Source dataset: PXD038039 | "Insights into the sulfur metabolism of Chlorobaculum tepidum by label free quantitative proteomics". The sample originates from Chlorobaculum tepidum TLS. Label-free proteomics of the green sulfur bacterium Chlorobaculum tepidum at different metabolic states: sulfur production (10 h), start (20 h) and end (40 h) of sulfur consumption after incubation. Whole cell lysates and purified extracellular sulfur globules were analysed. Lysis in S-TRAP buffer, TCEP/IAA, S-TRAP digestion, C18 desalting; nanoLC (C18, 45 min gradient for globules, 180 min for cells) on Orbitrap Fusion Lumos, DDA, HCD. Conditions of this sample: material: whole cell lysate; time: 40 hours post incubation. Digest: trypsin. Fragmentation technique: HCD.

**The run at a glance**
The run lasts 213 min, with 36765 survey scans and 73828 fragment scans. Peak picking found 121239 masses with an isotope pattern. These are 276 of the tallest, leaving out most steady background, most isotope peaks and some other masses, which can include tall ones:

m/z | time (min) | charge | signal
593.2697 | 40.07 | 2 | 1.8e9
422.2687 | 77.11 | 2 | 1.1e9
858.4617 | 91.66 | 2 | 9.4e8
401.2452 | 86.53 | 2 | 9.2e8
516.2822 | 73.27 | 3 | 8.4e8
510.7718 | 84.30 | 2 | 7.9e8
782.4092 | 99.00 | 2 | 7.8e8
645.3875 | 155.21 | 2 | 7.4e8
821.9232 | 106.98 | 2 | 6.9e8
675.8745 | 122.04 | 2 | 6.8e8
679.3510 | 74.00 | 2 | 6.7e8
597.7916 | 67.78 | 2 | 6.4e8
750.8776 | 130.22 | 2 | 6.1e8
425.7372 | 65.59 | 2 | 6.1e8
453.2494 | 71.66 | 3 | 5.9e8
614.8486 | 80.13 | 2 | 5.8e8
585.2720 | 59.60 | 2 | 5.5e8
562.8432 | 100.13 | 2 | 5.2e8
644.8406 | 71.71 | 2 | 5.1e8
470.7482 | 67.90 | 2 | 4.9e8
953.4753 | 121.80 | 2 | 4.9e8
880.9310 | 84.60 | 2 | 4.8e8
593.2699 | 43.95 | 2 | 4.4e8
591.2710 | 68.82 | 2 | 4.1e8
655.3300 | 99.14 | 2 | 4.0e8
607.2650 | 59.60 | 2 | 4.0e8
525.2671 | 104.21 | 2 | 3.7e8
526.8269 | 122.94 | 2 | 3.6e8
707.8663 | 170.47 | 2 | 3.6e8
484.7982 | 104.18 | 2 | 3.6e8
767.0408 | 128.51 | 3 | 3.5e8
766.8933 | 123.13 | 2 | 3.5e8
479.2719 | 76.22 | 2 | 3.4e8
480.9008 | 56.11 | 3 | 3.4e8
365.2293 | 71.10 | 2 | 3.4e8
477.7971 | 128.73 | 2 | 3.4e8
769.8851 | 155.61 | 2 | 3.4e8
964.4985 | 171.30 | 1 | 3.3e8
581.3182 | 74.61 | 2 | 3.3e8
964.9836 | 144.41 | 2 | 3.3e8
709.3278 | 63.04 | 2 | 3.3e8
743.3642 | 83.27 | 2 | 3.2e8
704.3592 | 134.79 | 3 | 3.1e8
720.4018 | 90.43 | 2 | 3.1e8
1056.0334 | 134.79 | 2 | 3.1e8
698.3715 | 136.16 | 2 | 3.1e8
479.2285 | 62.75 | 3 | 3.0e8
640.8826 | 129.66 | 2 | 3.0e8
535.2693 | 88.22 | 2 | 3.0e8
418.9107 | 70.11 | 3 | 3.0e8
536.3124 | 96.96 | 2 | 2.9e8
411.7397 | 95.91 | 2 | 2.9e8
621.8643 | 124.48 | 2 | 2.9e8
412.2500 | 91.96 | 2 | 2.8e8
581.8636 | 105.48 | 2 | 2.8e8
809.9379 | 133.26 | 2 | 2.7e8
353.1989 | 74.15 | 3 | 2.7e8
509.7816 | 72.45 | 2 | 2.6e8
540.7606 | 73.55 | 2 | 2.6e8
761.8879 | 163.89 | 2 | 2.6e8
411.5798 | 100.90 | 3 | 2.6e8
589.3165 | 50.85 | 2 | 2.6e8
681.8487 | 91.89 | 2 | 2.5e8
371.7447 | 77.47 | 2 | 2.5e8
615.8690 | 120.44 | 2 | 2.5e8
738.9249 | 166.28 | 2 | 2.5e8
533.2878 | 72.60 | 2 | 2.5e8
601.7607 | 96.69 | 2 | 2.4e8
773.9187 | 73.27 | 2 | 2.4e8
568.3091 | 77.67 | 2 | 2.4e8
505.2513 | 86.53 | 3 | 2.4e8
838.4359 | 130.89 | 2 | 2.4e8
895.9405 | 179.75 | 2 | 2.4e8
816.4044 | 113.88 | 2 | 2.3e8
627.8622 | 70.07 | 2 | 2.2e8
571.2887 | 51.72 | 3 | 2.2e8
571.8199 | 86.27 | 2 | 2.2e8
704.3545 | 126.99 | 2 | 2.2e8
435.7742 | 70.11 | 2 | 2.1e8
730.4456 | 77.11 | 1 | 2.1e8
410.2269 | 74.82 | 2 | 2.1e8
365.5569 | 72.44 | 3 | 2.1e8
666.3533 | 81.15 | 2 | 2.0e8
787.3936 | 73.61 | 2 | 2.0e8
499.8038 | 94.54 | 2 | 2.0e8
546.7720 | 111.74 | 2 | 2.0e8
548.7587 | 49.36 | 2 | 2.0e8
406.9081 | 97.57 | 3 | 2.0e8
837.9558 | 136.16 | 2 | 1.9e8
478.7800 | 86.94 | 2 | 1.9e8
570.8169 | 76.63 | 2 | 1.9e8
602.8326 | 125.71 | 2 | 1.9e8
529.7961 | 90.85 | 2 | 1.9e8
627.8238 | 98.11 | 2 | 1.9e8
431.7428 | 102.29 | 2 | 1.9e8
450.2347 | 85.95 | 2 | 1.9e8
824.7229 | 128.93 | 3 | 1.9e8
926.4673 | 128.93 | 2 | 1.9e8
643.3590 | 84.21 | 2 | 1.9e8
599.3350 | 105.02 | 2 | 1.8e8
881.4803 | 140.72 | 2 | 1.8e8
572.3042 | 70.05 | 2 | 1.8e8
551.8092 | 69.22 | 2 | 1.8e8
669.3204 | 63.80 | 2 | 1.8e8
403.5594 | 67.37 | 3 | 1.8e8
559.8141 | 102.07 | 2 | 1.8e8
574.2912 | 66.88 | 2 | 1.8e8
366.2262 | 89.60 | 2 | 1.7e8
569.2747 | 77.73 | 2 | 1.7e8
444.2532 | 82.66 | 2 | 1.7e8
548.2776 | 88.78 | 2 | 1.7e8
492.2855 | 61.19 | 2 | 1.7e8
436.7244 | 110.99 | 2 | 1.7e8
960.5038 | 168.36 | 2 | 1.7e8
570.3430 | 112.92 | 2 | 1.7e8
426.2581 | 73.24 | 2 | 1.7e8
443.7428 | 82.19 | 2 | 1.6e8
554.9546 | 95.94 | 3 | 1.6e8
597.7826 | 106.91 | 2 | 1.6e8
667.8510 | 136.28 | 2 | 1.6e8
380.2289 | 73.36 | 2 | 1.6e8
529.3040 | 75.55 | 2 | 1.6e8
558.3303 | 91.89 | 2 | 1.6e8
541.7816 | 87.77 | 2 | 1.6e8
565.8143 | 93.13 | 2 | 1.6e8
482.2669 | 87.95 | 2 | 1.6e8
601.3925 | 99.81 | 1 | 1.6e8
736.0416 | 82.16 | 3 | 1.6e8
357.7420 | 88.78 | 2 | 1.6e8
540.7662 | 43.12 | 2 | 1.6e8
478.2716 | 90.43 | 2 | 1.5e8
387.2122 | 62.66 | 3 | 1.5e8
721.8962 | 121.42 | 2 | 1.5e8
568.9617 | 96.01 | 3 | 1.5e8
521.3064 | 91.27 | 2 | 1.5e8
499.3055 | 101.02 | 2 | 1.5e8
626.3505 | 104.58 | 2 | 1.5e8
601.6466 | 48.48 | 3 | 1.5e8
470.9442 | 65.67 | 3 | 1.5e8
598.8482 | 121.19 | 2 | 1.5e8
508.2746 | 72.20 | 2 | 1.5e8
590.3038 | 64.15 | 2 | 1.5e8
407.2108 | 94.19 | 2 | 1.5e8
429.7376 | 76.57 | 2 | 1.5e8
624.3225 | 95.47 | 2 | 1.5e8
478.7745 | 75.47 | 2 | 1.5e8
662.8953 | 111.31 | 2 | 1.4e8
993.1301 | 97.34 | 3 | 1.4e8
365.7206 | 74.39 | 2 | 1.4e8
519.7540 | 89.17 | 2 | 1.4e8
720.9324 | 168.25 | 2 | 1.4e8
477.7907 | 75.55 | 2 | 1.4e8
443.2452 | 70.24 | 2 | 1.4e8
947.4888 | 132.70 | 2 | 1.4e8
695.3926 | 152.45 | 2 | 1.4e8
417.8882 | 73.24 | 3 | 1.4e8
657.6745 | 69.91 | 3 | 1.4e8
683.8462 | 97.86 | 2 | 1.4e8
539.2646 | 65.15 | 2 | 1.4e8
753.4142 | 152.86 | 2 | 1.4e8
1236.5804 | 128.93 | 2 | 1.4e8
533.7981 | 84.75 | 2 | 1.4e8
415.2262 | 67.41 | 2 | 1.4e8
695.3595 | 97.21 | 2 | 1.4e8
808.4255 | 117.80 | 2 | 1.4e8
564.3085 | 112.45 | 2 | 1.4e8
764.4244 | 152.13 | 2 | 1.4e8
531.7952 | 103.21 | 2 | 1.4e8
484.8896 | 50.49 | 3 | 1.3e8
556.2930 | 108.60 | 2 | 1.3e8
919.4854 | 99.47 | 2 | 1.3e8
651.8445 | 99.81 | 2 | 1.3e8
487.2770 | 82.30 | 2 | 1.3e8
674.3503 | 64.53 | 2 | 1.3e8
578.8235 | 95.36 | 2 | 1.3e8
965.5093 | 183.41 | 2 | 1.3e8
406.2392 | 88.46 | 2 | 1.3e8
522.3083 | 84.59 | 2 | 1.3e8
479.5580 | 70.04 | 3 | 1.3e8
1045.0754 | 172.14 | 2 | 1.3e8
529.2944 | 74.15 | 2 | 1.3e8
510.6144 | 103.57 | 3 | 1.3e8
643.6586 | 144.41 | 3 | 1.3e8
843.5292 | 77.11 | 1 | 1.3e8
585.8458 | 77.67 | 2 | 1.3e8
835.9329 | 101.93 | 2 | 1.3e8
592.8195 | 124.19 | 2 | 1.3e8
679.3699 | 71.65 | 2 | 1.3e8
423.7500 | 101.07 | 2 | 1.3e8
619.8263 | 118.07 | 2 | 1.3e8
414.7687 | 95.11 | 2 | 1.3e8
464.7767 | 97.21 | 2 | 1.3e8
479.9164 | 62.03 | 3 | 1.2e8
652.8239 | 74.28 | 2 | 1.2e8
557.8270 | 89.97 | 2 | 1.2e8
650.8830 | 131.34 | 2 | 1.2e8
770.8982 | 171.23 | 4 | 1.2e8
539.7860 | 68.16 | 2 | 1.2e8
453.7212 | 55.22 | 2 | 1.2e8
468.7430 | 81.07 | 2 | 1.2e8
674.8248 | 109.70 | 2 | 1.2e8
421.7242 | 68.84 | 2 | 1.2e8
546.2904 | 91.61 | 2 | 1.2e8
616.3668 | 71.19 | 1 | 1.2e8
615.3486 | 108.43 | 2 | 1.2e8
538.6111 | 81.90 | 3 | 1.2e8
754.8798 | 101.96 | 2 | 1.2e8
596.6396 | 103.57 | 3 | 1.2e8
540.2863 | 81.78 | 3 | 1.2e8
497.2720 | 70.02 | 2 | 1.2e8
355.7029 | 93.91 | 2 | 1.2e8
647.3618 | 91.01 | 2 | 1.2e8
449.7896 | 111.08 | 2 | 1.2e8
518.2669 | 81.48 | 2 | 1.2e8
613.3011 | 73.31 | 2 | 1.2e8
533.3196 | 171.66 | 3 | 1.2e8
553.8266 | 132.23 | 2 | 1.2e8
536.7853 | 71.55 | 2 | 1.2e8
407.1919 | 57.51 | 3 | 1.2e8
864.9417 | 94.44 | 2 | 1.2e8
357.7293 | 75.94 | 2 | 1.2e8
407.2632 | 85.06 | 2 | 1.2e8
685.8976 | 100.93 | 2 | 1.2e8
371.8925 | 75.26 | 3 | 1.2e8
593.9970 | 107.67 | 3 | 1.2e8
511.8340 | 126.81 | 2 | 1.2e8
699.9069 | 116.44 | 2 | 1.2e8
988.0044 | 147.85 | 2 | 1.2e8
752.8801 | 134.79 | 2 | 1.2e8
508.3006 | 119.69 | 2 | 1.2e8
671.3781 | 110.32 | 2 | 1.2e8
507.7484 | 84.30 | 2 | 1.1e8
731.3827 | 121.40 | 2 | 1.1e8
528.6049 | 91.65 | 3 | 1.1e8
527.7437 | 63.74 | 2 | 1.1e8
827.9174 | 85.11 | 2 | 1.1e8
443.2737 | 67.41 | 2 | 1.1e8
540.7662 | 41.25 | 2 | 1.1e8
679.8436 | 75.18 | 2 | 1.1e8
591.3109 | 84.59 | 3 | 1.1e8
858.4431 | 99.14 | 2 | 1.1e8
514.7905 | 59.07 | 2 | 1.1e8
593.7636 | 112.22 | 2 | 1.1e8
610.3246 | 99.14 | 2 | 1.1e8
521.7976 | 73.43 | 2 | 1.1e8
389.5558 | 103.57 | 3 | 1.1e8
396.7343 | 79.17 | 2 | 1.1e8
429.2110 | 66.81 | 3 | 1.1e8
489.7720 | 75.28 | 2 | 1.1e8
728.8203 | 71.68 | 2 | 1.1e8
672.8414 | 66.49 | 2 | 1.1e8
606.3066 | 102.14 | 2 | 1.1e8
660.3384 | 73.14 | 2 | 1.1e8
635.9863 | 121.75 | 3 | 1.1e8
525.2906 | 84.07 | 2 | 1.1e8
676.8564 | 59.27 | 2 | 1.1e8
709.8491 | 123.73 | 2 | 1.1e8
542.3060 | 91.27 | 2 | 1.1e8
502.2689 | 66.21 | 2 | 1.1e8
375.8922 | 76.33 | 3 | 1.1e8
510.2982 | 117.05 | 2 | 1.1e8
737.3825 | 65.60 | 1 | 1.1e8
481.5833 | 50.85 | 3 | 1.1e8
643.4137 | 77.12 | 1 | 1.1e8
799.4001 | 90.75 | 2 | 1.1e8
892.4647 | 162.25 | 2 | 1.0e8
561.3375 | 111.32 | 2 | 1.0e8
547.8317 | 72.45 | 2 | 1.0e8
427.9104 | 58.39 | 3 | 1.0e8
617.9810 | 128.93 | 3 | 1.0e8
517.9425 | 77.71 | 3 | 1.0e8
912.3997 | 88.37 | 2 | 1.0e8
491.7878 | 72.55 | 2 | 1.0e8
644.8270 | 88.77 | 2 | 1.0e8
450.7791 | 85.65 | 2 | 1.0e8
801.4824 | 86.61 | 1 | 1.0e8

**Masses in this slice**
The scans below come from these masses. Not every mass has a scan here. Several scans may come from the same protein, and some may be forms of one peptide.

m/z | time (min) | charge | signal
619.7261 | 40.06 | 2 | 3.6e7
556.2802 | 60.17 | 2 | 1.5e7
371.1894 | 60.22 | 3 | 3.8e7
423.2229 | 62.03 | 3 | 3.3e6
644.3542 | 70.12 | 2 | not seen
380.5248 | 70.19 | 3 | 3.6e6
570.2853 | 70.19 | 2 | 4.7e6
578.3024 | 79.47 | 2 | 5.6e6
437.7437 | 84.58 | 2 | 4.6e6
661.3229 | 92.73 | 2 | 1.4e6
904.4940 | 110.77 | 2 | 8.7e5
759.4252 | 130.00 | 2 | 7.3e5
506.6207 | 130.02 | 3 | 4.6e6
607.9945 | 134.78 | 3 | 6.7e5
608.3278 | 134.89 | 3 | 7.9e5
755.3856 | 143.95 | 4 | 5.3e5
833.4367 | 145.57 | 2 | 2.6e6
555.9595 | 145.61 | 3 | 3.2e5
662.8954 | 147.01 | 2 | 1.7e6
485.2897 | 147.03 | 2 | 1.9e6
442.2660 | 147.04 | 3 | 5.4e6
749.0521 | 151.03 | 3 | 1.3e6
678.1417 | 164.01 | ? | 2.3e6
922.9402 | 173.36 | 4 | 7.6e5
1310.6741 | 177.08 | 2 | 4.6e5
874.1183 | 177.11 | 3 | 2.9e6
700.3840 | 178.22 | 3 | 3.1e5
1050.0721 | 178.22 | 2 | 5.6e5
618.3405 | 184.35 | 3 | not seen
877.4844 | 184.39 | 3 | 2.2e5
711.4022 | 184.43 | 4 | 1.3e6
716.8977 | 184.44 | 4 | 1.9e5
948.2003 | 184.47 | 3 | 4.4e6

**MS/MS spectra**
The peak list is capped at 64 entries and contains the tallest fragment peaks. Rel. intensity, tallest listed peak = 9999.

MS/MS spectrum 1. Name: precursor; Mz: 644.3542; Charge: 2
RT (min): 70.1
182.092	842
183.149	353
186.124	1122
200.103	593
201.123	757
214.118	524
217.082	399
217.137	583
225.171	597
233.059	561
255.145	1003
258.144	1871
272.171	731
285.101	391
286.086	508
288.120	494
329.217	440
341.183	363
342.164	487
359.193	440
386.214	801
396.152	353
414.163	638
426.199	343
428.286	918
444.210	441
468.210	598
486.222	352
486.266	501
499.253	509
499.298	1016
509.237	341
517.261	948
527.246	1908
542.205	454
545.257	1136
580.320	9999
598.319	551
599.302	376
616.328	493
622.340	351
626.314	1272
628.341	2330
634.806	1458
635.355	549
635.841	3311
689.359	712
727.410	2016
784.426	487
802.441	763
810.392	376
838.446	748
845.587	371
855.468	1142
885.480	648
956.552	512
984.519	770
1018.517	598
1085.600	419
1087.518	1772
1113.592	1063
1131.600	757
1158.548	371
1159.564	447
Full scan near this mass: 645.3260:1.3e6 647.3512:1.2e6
Matches:
#1 RLSEIGAGTVER - 99%
From: Methionyl-tRNA formyltransferase (fmt, Q8KCG8)
What each peak is:
486.266 b4
635.355 precursor-H2O++
635.841 precursor-NH3++
689.359 y7
727.410 b7
784.426 b8
802.441 y8
885.480 b9
1018.517 y10
1085.600 a11
1113.592 b11
1131.600 y11

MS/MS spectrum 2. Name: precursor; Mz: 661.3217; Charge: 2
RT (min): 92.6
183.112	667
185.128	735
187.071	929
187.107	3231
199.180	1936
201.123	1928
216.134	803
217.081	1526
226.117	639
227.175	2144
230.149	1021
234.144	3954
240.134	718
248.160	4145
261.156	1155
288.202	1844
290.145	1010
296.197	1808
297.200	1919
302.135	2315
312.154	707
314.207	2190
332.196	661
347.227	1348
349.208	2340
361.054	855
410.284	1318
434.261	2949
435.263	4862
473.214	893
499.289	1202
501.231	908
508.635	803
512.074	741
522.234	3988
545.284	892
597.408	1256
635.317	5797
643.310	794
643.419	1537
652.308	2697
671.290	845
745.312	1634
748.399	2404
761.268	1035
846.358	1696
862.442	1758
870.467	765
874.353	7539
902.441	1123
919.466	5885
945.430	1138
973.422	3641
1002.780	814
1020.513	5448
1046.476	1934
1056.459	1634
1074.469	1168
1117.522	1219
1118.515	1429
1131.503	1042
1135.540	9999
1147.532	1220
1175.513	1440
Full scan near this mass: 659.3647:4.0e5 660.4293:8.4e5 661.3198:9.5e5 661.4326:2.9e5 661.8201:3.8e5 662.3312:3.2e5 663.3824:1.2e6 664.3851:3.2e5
Matches:
#1 SVDTGNIITMDR - 99%
From: Methionyl-tRNA formyltransferase (fmt, Q8KCG8)
What each peak is:
187.107 b2
290.145 y2
302.135 b3
522.234 y4
635.317 y5
748.399 y6
862.442 y7
902.441 y8-NH3
919.466 y8
1020.513 y9
1117.522 y10-H2O
1118.515 y10-NH3
1135.540 y10
1147.532 b11

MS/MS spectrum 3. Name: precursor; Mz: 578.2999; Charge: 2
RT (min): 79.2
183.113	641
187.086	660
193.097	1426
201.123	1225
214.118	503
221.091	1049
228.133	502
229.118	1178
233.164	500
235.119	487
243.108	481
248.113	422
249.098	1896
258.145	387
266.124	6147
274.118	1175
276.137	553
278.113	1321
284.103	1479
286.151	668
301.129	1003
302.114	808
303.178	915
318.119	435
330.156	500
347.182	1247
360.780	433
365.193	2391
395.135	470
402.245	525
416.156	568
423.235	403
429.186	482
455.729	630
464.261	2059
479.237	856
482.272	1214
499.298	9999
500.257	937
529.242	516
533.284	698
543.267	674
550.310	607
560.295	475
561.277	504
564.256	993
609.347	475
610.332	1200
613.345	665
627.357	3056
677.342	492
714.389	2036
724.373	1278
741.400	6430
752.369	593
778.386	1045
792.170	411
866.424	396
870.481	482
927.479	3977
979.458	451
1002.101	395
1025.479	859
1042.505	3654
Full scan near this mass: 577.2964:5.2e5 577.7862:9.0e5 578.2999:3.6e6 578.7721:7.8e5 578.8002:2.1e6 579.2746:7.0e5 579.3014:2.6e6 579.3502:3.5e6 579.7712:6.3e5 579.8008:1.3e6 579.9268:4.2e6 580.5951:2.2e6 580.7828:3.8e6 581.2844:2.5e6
Matches:
#1 IDWNQPVQR - 99%
From: Methionyl-tRNA formyltransferase (fmt, Q8KCG8)
What each peak is:
201.123 a2
228.133 int VQ
229.118 b2
243.108 int NQ
274.118 int DW-CO
286.151 y2-NH3
301.129 int WN
302.114 int DW
303.178 y2
402.245 y3
416.156 int DWN
429.186 int WNQ
455.729 y7-NH3++
482.272 y4-NH3
499.298 y4
529.242 b4
610.332 y5-NH3
627.357 y5
724.373 y6-NH3
741.400 y6
927.479 y7
1025.479 y8-NH3
1042.505 y8

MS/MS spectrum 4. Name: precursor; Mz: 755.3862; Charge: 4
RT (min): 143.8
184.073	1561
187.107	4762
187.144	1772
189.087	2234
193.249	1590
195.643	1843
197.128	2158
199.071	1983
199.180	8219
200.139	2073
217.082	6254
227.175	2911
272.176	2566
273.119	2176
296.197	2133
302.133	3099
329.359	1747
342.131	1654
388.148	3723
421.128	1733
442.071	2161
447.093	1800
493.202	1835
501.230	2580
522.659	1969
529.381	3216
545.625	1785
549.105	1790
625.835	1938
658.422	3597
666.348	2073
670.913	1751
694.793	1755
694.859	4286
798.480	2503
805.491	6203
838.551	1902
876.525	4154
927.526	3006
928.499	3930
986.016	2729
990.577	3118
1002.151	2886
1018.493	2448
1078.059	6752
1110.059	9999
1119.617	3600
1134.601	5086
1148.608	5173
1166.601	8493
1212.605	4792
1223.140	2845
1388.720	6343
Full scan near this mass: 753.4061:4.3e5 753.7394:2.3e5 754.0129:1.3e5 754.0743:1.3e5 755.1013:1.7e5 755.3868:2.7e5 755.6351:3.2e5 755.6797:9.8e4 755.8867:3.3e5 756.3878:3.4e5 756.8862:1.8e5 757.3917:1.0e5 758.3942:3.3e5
Matches:
#1 SVDTGNIITM(ox)DRTPIGPDENAFELLKR - 99%
From: Methionyl-tRNA formyltransferase (fmt, Q8KCG8)
What each peak is:
187.107 b2
189.087 int DT-CO
199.071 int DT-H2O
199.180 int II-CO
200.139 y3-NH3++
217.082 int DT
227.175 int II
273.119 int TGN
302.133 b3
342.131 int PDE
388.148 int DTGN
529.381 y4
658.422 y5
666.348 y11++
694.859 y12++
805.491 y6
876.525 y7
928.499 y16++
986.016 y17++
990.577 y8
1078.059 y19-CH4SO++
1110.059 y19++
1119.617 y9
1134.601 y20-CH4SO++
1166.601 y20++
1223.140 y21++
1388.720 y12

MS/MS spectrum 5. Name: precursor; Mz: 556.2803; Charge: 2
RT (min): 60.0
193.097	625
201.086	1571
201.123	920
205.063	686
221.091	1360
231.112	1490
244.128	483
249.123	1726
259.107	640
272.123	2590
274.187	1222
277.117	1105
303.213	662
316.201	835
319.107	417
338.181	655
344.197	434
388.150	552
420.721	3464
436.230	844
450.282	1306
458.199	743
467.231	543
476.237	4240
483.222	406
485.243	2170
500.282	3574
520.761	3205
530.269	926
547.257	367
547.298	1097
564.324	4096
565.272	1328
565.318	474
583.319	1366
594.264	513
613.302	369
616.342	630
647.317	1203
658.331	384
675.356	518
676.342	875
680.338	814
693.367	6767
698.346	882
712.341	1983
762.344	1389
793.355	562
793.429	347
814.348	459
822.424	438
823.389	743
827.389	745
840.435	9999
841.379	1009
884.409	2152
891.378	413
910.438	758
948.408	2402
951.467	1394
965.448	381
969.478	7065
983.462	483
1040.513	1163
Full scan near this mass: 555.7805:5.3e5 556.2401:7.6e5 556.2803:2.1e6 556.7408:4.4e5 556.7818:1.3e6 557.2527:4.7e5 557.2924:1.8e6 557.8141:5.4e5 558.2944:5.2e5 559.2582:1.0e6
Matches:
#1 AAEFENFRK - 99%
From: Protein GrpE (grpE, Q8KCD7)
What each peak is:
201.086 int AE
244.128 a3
249.123 int EF-CO
259.107 int EF-H2O
272.123 b3
277.117 int EF
303.213 y2
338.181 y5-H2O++
420.721 y6++
450.282 y3
476.237 y7-H2O++
483.222 b8++
485.243 y7++
520.761 y8++
547.257 int ENFR
547.298 y4-NH3
564.324 y4
675.356 y5-H2O
676.342 y5-NH3
693.367 y5
822.424 y6-H2O
840.435 y6
951.467 y7-H2O
965.448 b8
969.478 y7
1040.513 y8
Apparently also in the isolation window: YGEDM(ox)PEVR (2+, m/z 556.24): b2 221.091, y2 274.187, y4 500.282, y5 647.317, y6 762.344, y8 948.408

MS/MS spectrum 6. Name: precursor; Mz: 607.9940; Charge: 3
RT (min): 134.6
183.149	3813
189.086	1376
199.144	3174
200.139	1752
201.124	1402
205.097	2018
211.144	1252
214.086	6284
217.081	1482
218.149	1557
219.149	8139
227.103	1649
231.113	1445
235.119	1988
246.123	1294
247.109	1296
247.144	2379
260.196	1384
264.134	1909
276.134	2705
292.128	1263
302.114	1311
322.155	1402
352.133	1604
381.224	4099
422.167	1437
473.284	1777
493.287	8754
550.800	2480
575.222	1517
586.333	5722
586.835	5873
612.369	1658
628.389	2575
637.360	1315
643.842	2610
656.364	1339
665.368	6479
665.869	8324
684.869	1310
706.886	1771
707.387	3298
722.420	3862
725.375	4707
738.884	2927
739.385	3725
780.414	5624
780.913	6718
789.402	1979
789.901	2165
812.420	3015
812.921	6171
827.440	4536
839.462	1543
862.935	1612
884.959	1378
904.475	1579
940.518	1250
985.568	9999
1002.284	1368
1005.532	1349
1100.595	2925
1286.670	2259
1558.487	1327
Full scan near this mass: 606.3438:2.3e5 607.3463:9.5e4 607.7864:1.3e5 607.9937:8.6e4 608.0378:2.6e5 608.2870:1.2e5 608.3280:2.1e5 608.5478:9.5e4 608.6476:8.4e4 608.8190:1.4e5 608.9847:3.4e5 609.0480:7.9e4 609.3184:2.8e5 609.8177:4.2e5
Matches:
#1 VVFM(ox)GTPEFAVPSLRR - 90%
From: Methionyl-tRNA formyltransferase (fmt, Q8KCG8)
What each peak is:
199.144 b2
473.284 y8++
586.333 y10++
586.835 y10++ M+1
628.389 y5
656.364 y12-H2O++
665.368 y12++
665.869 y12++ M+1
706.886 y13-CH4SO++
738.884 y13++
739.385 y13++ M+1
812.420 y14++

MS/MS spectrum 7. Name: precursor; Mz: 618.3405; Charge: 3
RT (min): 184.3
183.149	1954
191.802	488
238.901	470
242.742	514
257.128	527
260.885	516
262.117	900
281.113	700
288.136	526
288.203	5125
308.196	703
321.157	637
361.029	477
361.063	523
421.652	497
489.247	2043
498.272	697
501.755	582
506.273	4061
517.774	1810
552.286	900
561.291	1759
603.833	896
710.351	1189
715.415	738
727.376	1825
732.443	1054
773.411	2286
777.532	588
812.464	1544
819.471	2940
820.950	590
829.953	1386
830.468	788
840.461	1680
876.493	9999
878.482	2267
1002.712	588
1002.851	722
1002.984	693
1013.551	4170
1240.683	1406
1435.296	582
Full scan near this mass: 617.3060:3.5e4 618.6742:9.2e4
Matches:
#1 PPLGTFNLHGSLLPAYR - 99%
From: Methionyl-tRNA formyltransferase (fmt, Q8KCG8)
What each peak is:
262.117 int FN
308.196 b3
321.157 y2-NH3
489.247 y4-NH3
498.272 y9-H2O++
506.273 y4
517.774 b10++
552.286 b11-H2O++
561.291 b11++
710.351 b7-NH3
715.415 y6-NH3
727.376 b7
732.443 y6
773.411 y14++
812.464 a8
819.471 y7
820.950 y15-H2O++
829.953 y15++
840.461 b8
876.493 y8
878.482 y16++
1013.551 y9
1240.683 y11

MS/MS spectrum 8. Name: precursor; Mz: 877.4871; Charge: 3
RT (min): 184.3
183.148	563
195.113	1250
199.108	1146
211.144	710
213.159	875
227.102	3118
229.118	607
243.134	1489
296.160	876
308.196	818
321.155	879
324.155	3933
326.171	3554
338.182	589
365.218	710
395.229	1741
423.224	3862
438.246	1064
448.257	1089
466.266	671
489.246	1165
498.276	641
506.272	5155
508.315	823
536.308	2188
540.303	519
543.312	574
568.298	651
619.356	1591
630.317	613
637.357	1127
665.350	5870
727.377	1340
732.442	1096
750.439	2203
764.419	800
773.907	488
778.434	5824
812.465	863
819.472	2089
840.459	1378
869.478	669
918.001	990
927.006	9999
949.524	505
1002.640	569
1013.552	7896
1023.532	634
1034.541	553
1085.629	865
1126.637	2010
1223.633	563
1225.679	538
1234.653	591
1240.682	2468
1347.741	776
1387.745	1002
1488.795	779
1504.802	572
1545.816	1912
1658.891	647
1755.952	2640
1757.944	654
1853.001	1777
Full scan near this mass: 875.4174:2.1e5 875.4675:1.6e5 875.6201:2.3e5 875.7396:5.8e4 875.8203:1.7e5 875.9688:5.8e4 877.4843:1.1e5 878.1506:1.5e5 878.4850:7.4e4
Relative to scan 7, this peptide measures about 777.44 Da heavier. The peaks in common include scan 7's y4, y6, y7, y9 and y11. Shifted by that mass: that scan's b3 to 1085.629 (b10 here), b7 to 1504.802 (b14 here).
Matches:
#1 PPEVLELPPLGTFNLHGSLLPAYR - 90%
From: Methionyl-tRNA formyltransferase (fmt, Q8KCG8)
What each peak is:
183.148 int LP-CO
195.113 b2
199.108 int PE-CO
211.144 int LP
213.159 int VL
227.102 int PE
229.118 int EV
243.134 int LE
296.160 a3
308.196 int LPP
321.155 y2-NH3
324.155 b3
326.171 int PEV
338.182 y2
365.218 int PPLG
395.229 a4
423.224 b4
466.266 int PPLGT
489.246 y4-NH3
498.276 y9-H2O++
506.272 y4
508.315 a5
536.308 b5
568.298 int PEVLE
619.356 y5
637.357 a6
665.350 b6
732.442 y6
750.439 a7
778.434 b7
819.472 y7
918.001 y17-H2O++
927.006 y17++
1013.552 y9
1085.629 b10
1126.637 y10
1225.679 b12-H2O
1240.682 y11
1387.745 y12
1488.795 y13
1504.802 b14
1545.816 y14
1658.891 y15
1755.952 y16
1853.001 y17

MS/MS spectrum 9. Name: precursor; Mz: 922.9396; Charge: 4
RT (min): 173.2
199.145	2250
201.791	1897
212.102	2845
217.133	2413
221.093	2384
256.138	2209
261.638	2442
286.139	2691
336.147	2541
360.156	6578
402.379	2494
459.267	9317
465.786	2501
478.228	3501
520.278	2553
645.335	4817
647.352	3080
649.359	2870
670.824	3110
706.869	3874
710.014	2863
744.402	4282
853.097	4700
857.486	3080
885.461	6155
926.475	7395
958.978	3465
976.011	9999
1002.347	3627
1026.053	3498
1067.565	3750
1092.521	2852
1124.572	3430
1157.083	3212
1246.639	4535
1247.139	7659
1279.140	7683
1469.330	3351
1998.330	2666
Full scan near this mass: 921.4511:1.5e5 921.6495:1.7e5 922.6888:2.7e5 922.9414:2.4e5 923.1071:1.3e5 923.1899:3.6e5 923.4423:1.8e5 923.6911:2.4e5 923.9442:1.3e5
Matches: no confident match
Some peaks fit a peptide that may have been co-isolated: GYKEEGTTTTPFDM(ox)VVM(ox)NELDRFHLVADVANR (4+, m/z 922.69): b2 221.093, y4 459.267, b4 478.228, y6 645.335, y7 744.402, y8 857.486

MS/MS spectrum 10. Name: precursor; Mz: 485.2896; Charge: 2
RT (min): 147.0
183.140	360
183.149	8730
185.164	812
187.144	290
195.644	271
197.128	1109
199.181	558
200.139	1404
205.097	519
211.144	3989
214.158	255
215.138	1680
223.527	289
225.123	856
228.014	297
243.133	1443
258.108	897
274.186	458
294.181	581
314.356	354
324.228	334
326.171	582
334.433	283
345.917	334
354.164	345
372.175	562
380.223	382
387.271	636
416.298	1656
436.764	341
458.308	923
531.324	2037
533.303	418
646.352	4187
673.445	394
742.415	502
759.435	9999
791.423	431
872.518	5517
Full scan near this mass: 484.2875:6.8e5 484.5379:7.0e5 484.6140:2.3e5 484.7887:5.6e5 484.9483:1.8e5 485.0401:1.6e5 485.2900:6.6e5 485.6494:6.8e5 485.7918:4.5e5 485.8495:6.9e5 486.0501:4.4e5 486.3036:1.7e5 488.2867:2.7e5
Matches:
#1 PLIDDLKR - 99%
From: Protein GrpE (grpE, Q8KCD7)
What each peak is:
183.149 a2
211.144 b2
324.228 b3
380.223 y6++
416.298 y3
436.764 y7++
531.324 y4
646.352 y5
742.415 y6-NH3
759.435 y6
872.518 y7

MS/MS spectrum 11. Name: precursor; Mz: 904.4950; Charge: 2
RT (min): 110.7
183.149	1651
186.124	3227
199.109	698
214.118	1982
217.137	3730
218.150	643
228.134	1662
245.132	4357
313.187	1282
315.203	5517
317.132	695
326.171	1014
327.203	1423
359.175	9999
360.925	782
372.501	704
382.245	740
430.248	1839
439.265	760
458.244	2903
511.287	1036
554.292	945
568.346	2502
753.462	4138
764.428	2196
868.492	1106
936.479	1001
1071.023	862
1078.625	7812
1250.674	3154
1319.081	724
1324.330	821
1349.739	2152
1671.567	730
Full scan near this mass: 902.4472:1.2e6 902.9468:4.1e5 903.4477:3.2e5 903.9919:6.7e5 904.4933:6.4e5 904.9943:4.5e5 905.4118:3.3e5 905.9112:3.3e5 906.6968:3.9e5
Matches: no peptide assigned

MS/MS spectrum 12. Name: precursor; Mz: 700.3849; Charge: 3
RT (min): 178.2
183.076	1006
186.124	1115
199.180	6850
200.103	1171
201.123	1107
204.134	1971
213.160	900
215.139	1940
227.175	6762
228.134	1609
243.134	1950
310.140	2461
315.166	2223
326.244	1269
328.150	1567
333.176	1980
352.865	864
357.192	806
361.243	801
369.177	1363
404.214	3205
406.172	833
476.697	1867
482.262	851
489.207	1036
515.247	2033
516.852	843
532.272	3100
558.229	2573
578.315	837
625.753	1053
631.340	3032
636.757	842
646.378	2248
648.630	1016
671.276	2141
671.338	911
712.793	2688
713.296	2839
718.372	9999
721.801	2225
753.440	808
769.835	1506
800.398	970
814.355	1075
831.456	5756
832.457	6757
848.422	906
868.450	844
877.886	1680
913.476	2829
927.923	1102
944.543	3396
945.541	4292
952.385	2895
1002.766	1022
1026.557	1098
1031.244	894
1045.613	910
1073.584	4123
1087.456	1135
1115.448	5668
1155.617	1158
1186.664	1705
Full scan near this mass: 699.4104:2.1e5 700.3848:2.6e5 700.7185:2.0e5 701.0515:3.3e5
Matches:
#1 LLVAGTDGWIELLSVQAEGK - 99%
From: Methionyl-tRNA formyltransferase (fmt, Q8KCG8)
What each peak is:
186.124 y2-H2O
199.180 a2
200.103 int QA
201.123 int LS
204.134 y2
213.160 int LV
215.139 int IE-CO
227.175 b2
228.134 int VQ
243.134 int IE
315.166 y3-H2O
326.244 b3
333.176 y3
357.192 int GWI
404.214 y4
515.247 y5-NH3
532.272 y5
631.340 y6
718.372 y7
831.456 y8
913.476 b9
944.543 y9
1026.557 b10
1073.584 y10
1186.664 y11

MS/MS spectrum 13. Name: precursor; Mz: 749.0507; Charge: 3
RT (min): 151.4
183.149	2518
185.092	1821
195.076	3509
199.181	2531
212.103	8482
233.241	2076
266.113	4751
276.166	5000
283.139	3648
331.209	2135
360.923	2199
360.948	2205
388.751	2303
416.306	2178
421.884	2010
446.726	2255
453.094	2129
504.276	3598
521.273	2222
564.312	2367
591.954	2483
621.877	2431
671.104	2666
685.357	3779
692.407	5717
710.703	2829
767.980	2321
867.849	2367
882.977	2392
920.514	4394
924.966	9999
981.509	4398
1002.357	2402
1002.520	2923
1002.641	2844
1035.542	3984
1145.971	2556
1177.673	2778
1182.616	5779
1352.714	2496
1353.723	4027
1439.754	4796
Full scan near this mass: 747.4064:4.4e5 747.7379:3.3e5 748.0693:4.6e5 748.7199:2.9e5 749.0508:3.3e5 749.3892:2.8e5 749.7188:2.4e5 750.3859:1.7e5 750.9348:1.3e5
Matches: unknown

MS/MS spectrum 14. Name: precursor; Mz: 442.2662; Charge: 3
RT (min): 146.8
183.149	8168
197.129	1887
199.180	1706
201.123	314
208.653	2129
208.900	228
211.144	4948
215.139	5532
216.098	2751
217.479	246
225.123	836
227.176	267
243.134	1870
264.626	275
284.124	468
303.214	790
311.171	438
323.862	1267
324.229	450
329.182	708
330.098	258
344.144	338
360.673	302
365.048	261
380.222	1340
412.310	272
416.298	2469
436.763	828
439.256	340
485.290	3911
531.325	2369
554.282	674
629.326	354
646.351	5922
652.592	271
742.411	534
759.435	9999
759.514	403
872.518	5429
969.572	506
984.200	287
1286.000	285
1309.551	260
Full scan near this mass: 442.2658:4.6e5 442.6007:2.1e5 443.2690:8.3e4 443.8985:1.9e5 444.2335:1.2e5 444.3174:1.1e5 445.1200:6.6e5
Relative to scan 10, the neutral mass is about 355.21 Da heavier. The two peak together, so the shorter may have broken off the longer in the ion source. Recurring here: that scan's y3, y4, y5, y6, y6++, y7 and y7++.
Matches:
#1 ELLPLIDDLKR - 99%
From: Protein GrpE (grpE, Q8KCD7)
What each peak is:
183.149 int LP-CO
199.180 int LL-CO
208.653 y3++
211.144 int LP
215.139 a2
225.123 b2-H2O
227.176 int LL
243.134 b2
303.214 y2
323.862 y8+++
324.229 int LLP
344.144 int IDD
380.222 y6++
416.298 y3
436.763 y7++
439.256 int PLID
485.290 y8++
531.325 y4
554.282 int PLIDD
629.326 y5-NH3
646.351 y5
742.411 y6-NH3
759.435 y6
872.518 y7
969.572 y8

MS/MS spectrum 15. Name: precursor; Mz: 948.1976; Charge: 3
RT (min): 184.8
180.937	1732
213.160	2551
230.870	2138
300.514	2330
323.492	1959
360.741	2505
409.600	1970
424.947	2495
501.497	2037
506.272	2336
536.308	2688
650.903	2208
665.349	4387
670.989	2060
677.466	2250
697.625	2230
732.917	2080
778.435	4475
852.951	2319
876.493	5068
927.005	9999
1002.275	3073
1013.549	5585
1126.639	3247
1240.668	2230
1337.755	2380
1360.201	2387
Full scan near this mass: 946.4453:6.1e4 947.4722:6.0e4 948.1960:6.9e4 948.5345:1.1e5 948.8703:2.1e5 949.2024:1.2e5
Against scan 8, the neutral mass is about 212.13 Da heavier. The peaks in common include that scan's y4, y9, y10, y11 and y17++.
Matches:
#1 VLPPEVLELPPLGTFNLHGSLLPAYR - 90%
From: Methionyl-tRNA formyltransferase (fmt, Q8KCG8)
What each peak is:
213.160 b2
506.272 y4
536.308 b5
665.349 int PPEVLE
876.493 y8
927.005 y17++
1013.549 y9
1126.639 y10
1240.668 y11

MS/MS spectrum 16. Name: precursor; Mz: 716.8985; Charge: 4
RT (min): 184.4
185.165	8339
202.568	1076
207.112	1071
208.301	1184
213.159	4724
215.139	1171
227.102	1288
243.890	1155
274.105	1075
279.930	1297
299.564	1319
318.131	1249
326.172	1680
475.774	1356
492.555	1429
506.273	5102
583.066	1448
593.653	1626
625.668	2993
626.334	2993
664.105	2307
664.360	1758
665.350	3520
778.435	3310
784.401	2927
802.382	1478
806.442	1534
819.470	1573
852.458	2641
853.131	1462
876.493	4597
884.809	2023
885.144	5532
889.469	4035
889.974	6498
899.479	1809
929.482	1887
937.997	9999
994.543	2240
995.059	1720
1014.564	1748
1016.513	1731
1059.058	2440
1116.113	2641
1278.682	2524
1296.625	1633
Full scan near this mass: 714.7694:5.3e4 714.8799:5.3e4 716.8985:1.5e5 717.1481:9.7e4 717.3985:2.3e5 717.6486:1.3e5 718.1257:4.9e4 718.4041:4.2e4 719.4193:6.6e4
Matches: unidentified

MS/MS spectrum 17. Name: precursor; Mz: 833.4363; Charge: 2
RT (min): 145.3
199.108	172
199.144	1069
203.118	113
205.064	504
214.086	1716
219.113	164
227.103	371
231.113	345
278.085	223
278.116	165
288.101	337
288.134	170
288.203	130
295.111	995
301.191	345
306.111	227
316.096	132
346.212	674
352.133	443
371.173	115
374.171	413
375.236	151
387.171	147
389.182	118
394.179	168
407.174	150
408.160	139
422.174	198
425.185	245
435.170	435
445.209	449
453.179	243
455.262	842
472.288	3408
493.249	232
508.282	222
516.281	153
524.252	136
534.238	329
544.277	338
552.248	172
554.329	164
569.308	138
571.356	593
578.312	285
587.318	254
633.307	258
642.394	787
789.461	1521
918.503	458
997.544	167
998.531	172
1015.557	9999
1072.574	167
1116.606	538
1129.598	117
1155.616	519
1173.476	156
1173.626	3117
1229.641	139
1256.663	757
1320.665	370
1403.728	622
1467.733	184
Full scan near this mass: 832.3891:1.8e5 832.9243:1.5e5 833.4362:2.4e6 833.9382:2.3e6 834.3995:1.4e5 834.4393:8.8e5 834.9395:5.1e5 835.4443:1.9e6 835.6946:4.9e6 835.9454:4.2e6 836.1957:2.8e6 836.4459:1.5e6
Compared with scan 6, this peptide measures about 156.10 Da lighter. Recurring here: scan 6's b2. Shifted by that mass, divided by the ion's charge: scan 6's y5 to 472.288 (y4 here), y10++ to 508.282 (y9++ here), y12++ to 587.318 (y11++ here).
Matches:
#1 VVFM(ox)GTPEFAVPSLR - 99%
From: Methionyl-tRNA formyltransferase (fmt, Q8KCG8)
What each peak is:
199.108 int TP
199.144 b2
205.064 int M(ox)G
219.113 int FA
227.103 int PE
288.101 int M(ox)GT-H2O
288.203 y2
295.111 int FM(ox)
306.111 int M(ox)GT
346.212 b3
352.133 int FM(ox)G
374.171 int PEF
375.236 y3
394.179 int VFM(ox)
445.209 int PEFA
453.179 int FM(ox)GT
455.262 y4-NH3
472.288 y4
493.249 b4
508.282 y9++
544.277 int PEFAV
554.329 y5-NH3
571.356 y5
578.312 y11-H2O++
587.318 y11++
633.307 b6-H2O
642.394 y6
789.461 y7
918.503 y8
997.544 y9-H2O
998.531 y9-NH3
1015.557 y9
1116.606 y10
1155.616 y11-H2O
1173.626 y11
1256.663 y12-CH4SO
1320.665 y12
1403.728 y13-CH4SO
1467.733 y13

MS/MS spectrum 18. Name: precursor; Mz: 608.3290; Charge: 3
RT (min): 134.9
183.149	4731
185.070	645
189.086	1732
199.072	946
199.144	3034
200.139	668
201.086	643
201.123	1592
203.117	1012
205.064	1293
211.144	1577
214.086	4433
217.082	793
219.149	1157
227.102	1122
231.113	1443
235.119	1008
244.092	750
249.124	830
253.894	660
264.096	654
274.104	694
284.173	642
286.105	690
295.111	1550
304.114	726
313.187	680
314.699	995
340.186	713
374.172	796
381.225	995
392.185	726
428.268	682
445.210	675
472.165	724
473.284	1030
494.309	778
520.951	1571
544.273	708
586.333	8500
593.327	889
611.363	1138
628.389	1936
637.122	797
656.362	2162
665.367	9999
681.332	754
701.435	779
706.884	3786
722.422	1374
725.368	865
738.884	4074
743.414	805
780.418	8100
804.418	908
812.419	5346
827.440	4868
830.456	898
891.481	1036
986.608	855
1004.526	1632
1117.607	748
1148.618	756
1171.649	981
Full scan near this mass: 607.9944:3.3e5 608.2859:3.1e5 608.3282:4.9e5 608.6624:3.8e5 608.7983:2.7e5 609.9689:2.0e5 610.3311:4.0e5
Matches:
#1 VVFM(ox)GTPEFAVPSLRR as its M+1 isotope - 90%
From: Methionyl-tRNA formyltransferase (fmt, Q8KCG8)
What each peak is:
199.144 b2
314.699 y5++
374.172 int PEF
445.210 int PEFA
473.284 y8++
544.273 int PEFAV
586.333 y10++
611.363 y5-NH3
628.389 y5
656.362 y12-H2O++
665.367 y12++
706.884 y13-CH4SO++
738.884 y13++
780.418 y14-CH4SO++
812.419 y14++
1171.649 y10

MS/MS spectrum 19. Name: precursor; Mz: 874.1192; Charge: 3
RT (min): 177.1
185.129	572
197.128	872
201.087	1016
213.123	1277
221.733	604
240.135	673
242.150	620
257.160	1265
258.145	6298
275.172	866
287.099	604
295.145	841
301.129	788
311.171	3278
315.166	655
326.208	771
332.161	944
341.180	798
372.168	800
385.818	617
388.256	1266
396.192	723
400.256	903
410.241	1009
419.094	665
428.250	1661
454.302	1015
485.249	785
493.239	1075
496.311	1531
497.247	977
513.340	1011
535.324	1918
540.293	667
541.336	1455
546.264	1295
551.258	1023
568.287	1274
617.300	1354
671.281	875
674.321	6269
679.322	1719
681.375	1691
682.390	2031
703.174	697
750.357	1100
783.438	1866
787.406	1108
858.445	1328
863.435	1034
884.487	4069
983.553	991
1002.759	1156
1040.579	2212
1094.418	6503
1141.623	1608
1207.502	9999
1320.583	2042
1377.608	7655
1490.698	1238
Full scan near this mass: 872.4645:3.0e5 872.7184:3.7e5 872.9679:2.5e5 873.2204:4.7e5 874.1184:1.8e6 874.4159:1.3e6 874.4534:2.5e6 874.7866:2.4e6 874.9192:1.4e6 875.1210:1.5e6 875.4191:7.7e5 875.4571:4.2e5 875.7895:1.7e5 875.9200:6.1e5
Matches:
#1 GAAPVNWAIINGDAETGVTTFFLQK - 90%
From: Methionyl-tRNA formyltransferase (fmt, Q8KCG8)
What each peak is:
240.135 int AAP
257.160 y2-H2O
258.145 y2-NH3
275.172 y2
287.099 int NGD
311.171 int PVN
372.168 int NWA
388.256 y3
396.192 int TFF
485.249 int NWAI
493.239 b6-NH3
497.247 int PVNW
535.324 y4
568.287 int PVNWA
679.322 b7-NH3
681.375 int PVNWAI
682.390 y5
750.357 b8-NH3
783.438 y6
863.435 b9-NH3
884.487 y7
983.553 y8
1040.579 y9
1141.623 y10

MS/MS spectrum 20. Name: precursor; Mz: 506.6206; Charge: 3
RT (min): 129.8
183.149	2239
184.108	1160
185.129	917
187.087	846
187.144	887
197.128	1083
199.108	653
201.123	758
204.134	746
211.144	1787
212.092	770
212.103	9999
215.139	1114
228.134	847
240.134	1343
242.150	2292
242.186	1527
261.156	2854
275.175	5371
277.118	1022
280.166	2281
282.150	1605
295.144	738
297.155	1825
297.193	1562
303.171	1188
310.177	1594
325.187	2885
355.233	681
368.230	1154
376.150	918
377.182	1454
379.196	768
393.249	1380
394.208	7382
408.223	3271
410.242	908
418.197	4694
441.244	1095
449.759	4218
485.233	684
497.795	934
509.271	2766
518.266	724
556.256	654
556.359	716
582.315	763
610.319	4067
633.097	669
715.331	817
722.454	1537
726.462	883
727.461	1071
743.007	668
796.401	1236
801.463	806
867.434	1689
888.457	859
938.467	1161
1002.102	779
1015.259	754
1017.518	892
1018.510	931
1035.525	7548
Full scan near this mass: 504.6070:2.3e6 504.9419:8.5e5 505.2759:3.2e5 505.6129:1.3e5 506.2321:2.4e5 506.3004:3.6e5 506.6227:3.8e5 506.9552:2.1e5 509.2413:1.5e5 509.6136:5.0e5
Matches:
#1 GLALKPAAWTTFGGK - 99%
From: Methionyl-tRNA formyltransferase (fmt, Q8KCG8)
What each peak is:
204.134 y2
240.134 int PAA
242.150 b3
261.156 y3
297.193 int KPA
355.233 b4
368.230 int KPAA
408.223 y4
509.271 y5
518.266 y10++
582.315 y11++
610.319 y6
722.454 b8
796.401 y7
867.434 y8
938.467 y9
1017.518 y10-H2O
1035.525 y10

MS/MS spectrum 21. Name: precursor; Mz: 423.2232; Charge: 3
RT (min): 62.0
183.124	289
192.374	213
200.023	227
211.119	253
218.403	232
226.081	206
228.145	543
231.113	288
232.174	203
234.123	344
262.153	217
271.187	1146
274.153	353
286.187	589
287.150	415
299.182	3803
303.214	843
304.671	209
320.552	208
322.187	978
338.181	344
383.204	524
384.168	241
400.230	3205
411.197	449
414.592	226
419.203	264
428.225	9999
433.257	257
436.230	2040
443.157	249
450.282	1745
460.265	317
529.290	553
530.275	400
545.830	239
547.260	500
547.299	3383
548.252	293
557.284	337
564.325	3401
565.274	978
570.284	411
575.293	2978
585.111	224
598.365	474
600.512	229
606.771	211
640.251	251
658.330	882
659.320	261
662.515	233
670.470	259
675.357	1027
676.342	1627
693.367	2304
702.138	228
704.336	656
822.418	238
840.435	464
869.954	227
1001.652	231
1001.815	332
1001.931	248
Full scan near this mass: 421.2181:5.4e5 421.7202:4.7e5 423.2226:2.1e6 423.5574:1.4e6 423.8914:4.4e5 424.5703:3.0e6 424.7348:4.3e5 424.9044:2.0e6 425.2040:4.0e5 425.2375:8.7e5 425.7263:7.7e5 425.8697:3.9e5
Relative to scan 5, this peptide measures about 156.10 Da heavier. Shared peaks include that scan's y2, y3, y4, y5 and y6. Shifted by that mass: scan 5's b3 to 428.225 (b4 here).
Matches:
#1 RAAEFENFRK - 99%
From: Protein GrpE (grpE, Q8KCD7)
What each peak is:
211.119 b2-NH3
228.145 b2
271.187 a3
274.153 y4-NH3++
286.187 y2-NH3
299.182 b3
303.214 y2
338.181 y5-H2O++
400.230 a4
411.197 b4-NH3
428.225 b4
433.257 y3-NH3
450.282 y3
547.260 int ENFR
547.299 y4-NH3
557.284 b5-H2O
564.325 y4
575.293 b5
675.357 y5-H2O
676.342 y5-NH3
693.367 y5
704.336 b6
822.418 y6-H2O
840.435 y6

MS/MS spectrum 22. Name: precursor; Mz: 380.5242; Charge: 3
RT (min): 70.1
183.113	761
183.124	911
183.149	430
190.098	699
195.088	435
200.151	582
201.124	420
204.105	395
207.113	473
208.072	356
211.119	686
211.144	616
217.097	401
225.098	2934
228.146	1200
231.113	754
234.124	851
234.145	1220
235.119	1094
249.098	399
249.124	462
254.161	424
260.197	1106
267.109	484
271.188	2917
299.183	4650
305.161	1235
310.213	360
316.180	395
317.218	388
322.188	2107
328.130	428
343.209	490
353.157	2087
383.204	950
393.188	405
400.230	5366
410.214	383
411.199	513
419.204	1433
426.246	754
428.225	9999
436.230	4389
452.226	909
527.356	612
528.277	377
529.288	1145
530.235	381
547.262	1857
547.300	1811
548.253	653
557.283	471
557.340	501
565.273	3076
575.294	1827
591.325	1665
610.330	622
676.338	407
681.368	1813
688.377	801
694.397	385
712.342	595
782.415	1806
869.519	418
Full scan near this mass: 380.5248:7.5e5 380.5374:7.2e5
Compared with scan 21, the neutral mass is about 128.10 Da lighter. Shared peaks include that scan's b2, b3, b4 and b5. Shifted by that mass: scan 21's y3 to 322.188 (y2 here), y4 to 436.230 (y3 here), y5 to 565.273 (y4 here), y6 to 712.342 (y5 here).
Matches:
#1 RAAEFENFR - 99%
From: Protein GrpE (grpE, Q8KCD7)
What each peak is:
200.151 a2
211.119 b2-NH3
228.146 b2
271.188 a3
299.183 b3
305.161 y2-NH3
322.188 y2
400.230 a4
410.214 b4-H2O
411.199 b4-NH3
419.204 y3-NH3
428.225 b4
436.230 y3
547.262 y4-H2O
547.300 a5
557.283 b5-H2O
565.273 y4
575.294 b5
712.342 y5

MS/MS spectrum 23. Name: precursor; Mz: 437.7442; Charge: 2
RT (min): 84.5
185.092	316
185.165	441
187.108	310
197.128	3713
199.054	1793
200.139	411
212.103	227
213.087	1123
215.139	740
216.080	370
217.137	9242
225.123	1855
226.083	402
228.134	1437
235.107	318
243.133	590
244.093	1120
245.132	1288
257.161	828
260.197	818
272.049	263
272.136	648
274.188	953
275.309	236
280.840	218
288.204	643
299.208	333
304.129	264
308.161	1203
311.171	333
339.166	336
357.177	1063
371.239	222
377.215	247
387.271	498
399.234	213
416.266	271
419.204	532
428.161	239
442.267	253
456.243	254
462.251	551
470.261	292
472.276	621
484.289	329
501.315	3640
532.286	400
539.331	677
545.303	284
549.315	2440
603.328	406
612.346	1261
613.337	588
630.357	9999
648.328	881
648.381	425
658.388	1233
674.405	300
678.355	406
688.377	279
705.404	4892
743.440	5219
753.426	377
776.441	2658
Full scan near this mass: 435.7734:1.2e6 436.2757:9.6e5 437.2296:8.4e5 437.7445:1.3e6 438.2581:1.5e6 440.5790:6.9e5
Matches:
#1 MLENIVR - 99%
From: Protein GrpE (grpE, Q8KCD7)
What each peak is:
215.139 int LE-CO
217.137 a2
225.123 int LE-H2O
226.083 int EN-H2O
243.133 int LE
244.093 int EN
245.132 b2
257.161 y2-NH3
274.188 y2
339.166 int LEN-H2O
357.177 int LEN
387.271 y3
456.243 int ENIV
470.261 int LENI
484.289 y4-NH3
501.315 y4
612.346 y5-H2O
613.337 y5-NH3
630.357 y5
743.440 y6
Apparently also in the isolation window: VAGVIFNR (2+, m/z 438.26): b3 228.134, y4 549.315, y5 648.381, y6 705.404, y7 776.441

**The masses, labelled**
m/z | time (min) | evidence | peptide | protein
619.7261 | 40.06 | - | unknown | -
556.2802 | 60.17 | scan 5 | AAEFENFRK | grpE
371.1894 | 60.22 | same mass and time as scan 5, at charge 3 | AAEFENFRK | grpE
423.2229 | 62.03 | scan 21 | RAAEFENFRK | grpE
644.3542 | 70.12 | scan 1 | RLSEIGAGTVER | fmt
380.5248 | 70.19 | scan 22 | RAAEFENFR | grpE
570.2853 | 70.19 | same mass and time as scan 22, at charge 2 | RAAEFENFR | grpE
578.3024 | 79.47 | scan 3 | IDWNQPVQR | fmt
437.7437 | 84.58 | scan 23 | MLENIVR | grpE
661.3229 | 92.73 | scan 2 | SVDTGNIITMDR | fmt
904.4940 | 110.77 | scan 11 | unknown | -
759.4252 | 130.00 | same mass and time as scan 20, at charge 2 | GLALKPAAWTTFGGK | fmt
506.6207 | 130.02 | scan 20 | GLALKPAAWTTFGGK | fmt
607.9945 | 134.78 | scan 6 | VVFM(ox)GTPEFAVPSLRR | fmt
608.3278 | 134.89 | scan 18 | VVFM(ox)GTPEFAVPSLRR as its M+1 isotope | fmt
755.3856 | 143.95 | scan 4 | SVDTGNIITM(ox)DRTPIGPDENAFELLKR | fmt
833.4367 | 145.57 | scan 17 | VVFM(ox)GTPEFAVPSLR | fmt
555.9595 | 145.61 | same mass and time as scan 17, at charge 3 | VVFM(ox)GTPEFAVPSLR | fmt
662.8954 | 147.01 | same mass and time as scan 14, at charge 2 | ELLPLIDDLKR | grpE
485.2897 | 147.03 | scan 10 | PLIDDLKR | grpE
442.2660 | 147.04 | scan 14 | ELLPLIDDLKR | grpE
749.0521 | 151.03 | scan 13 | unknown | -
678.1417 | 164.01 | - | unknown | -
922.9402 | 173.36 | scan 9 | unknown | -
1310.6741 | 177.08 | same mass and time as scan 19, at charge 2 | GAAPVNWAIINGDAETGVTTFFLQK | fmt
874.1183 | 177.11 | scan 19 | GAAPVNWAIINGDAETGVTTFFLQK | fmt
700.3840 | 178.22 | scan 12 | LLVAGTDGWIELLSVQAEGK | fmt
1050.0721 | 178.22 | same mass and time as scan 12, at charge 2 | LLVAGTDGWIELLSVQAEGK | fmt
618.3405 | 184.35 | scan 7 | PPLGTFNLHGSLLPAYR | fmt
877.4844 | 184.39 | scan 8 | PPEVLELPPLGTFNLHGSLLPAYR | fmt
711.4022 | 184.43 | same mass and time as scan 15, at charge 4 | VLPPEVLELPPLGTFNLHGSLLPAYR | fmt
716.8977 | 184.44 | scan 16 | unknown | -
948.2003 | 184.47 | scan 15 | VLPPEVLELPPLGTFNLHGSLLPAYR | fmt

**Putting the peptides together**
- Scans 1, 2, 3, 4, 6, 7, 8, 12, 15, 17, 18, 19 and 20: 12 peptides of Methionyl-tRNA formyltransferase (fmt, Q8KCG8). These scans cover residues 5-20, 94-182, 215-223, 230-244 and 273-292 of its 314 residues.
- Scans 5, 10, 14, 21, 22 and 23: 6 peptides of Protein GrpE (grpE, Q8KCD7). These scans cover residues 62-71 and 84-101 of its 194 residues.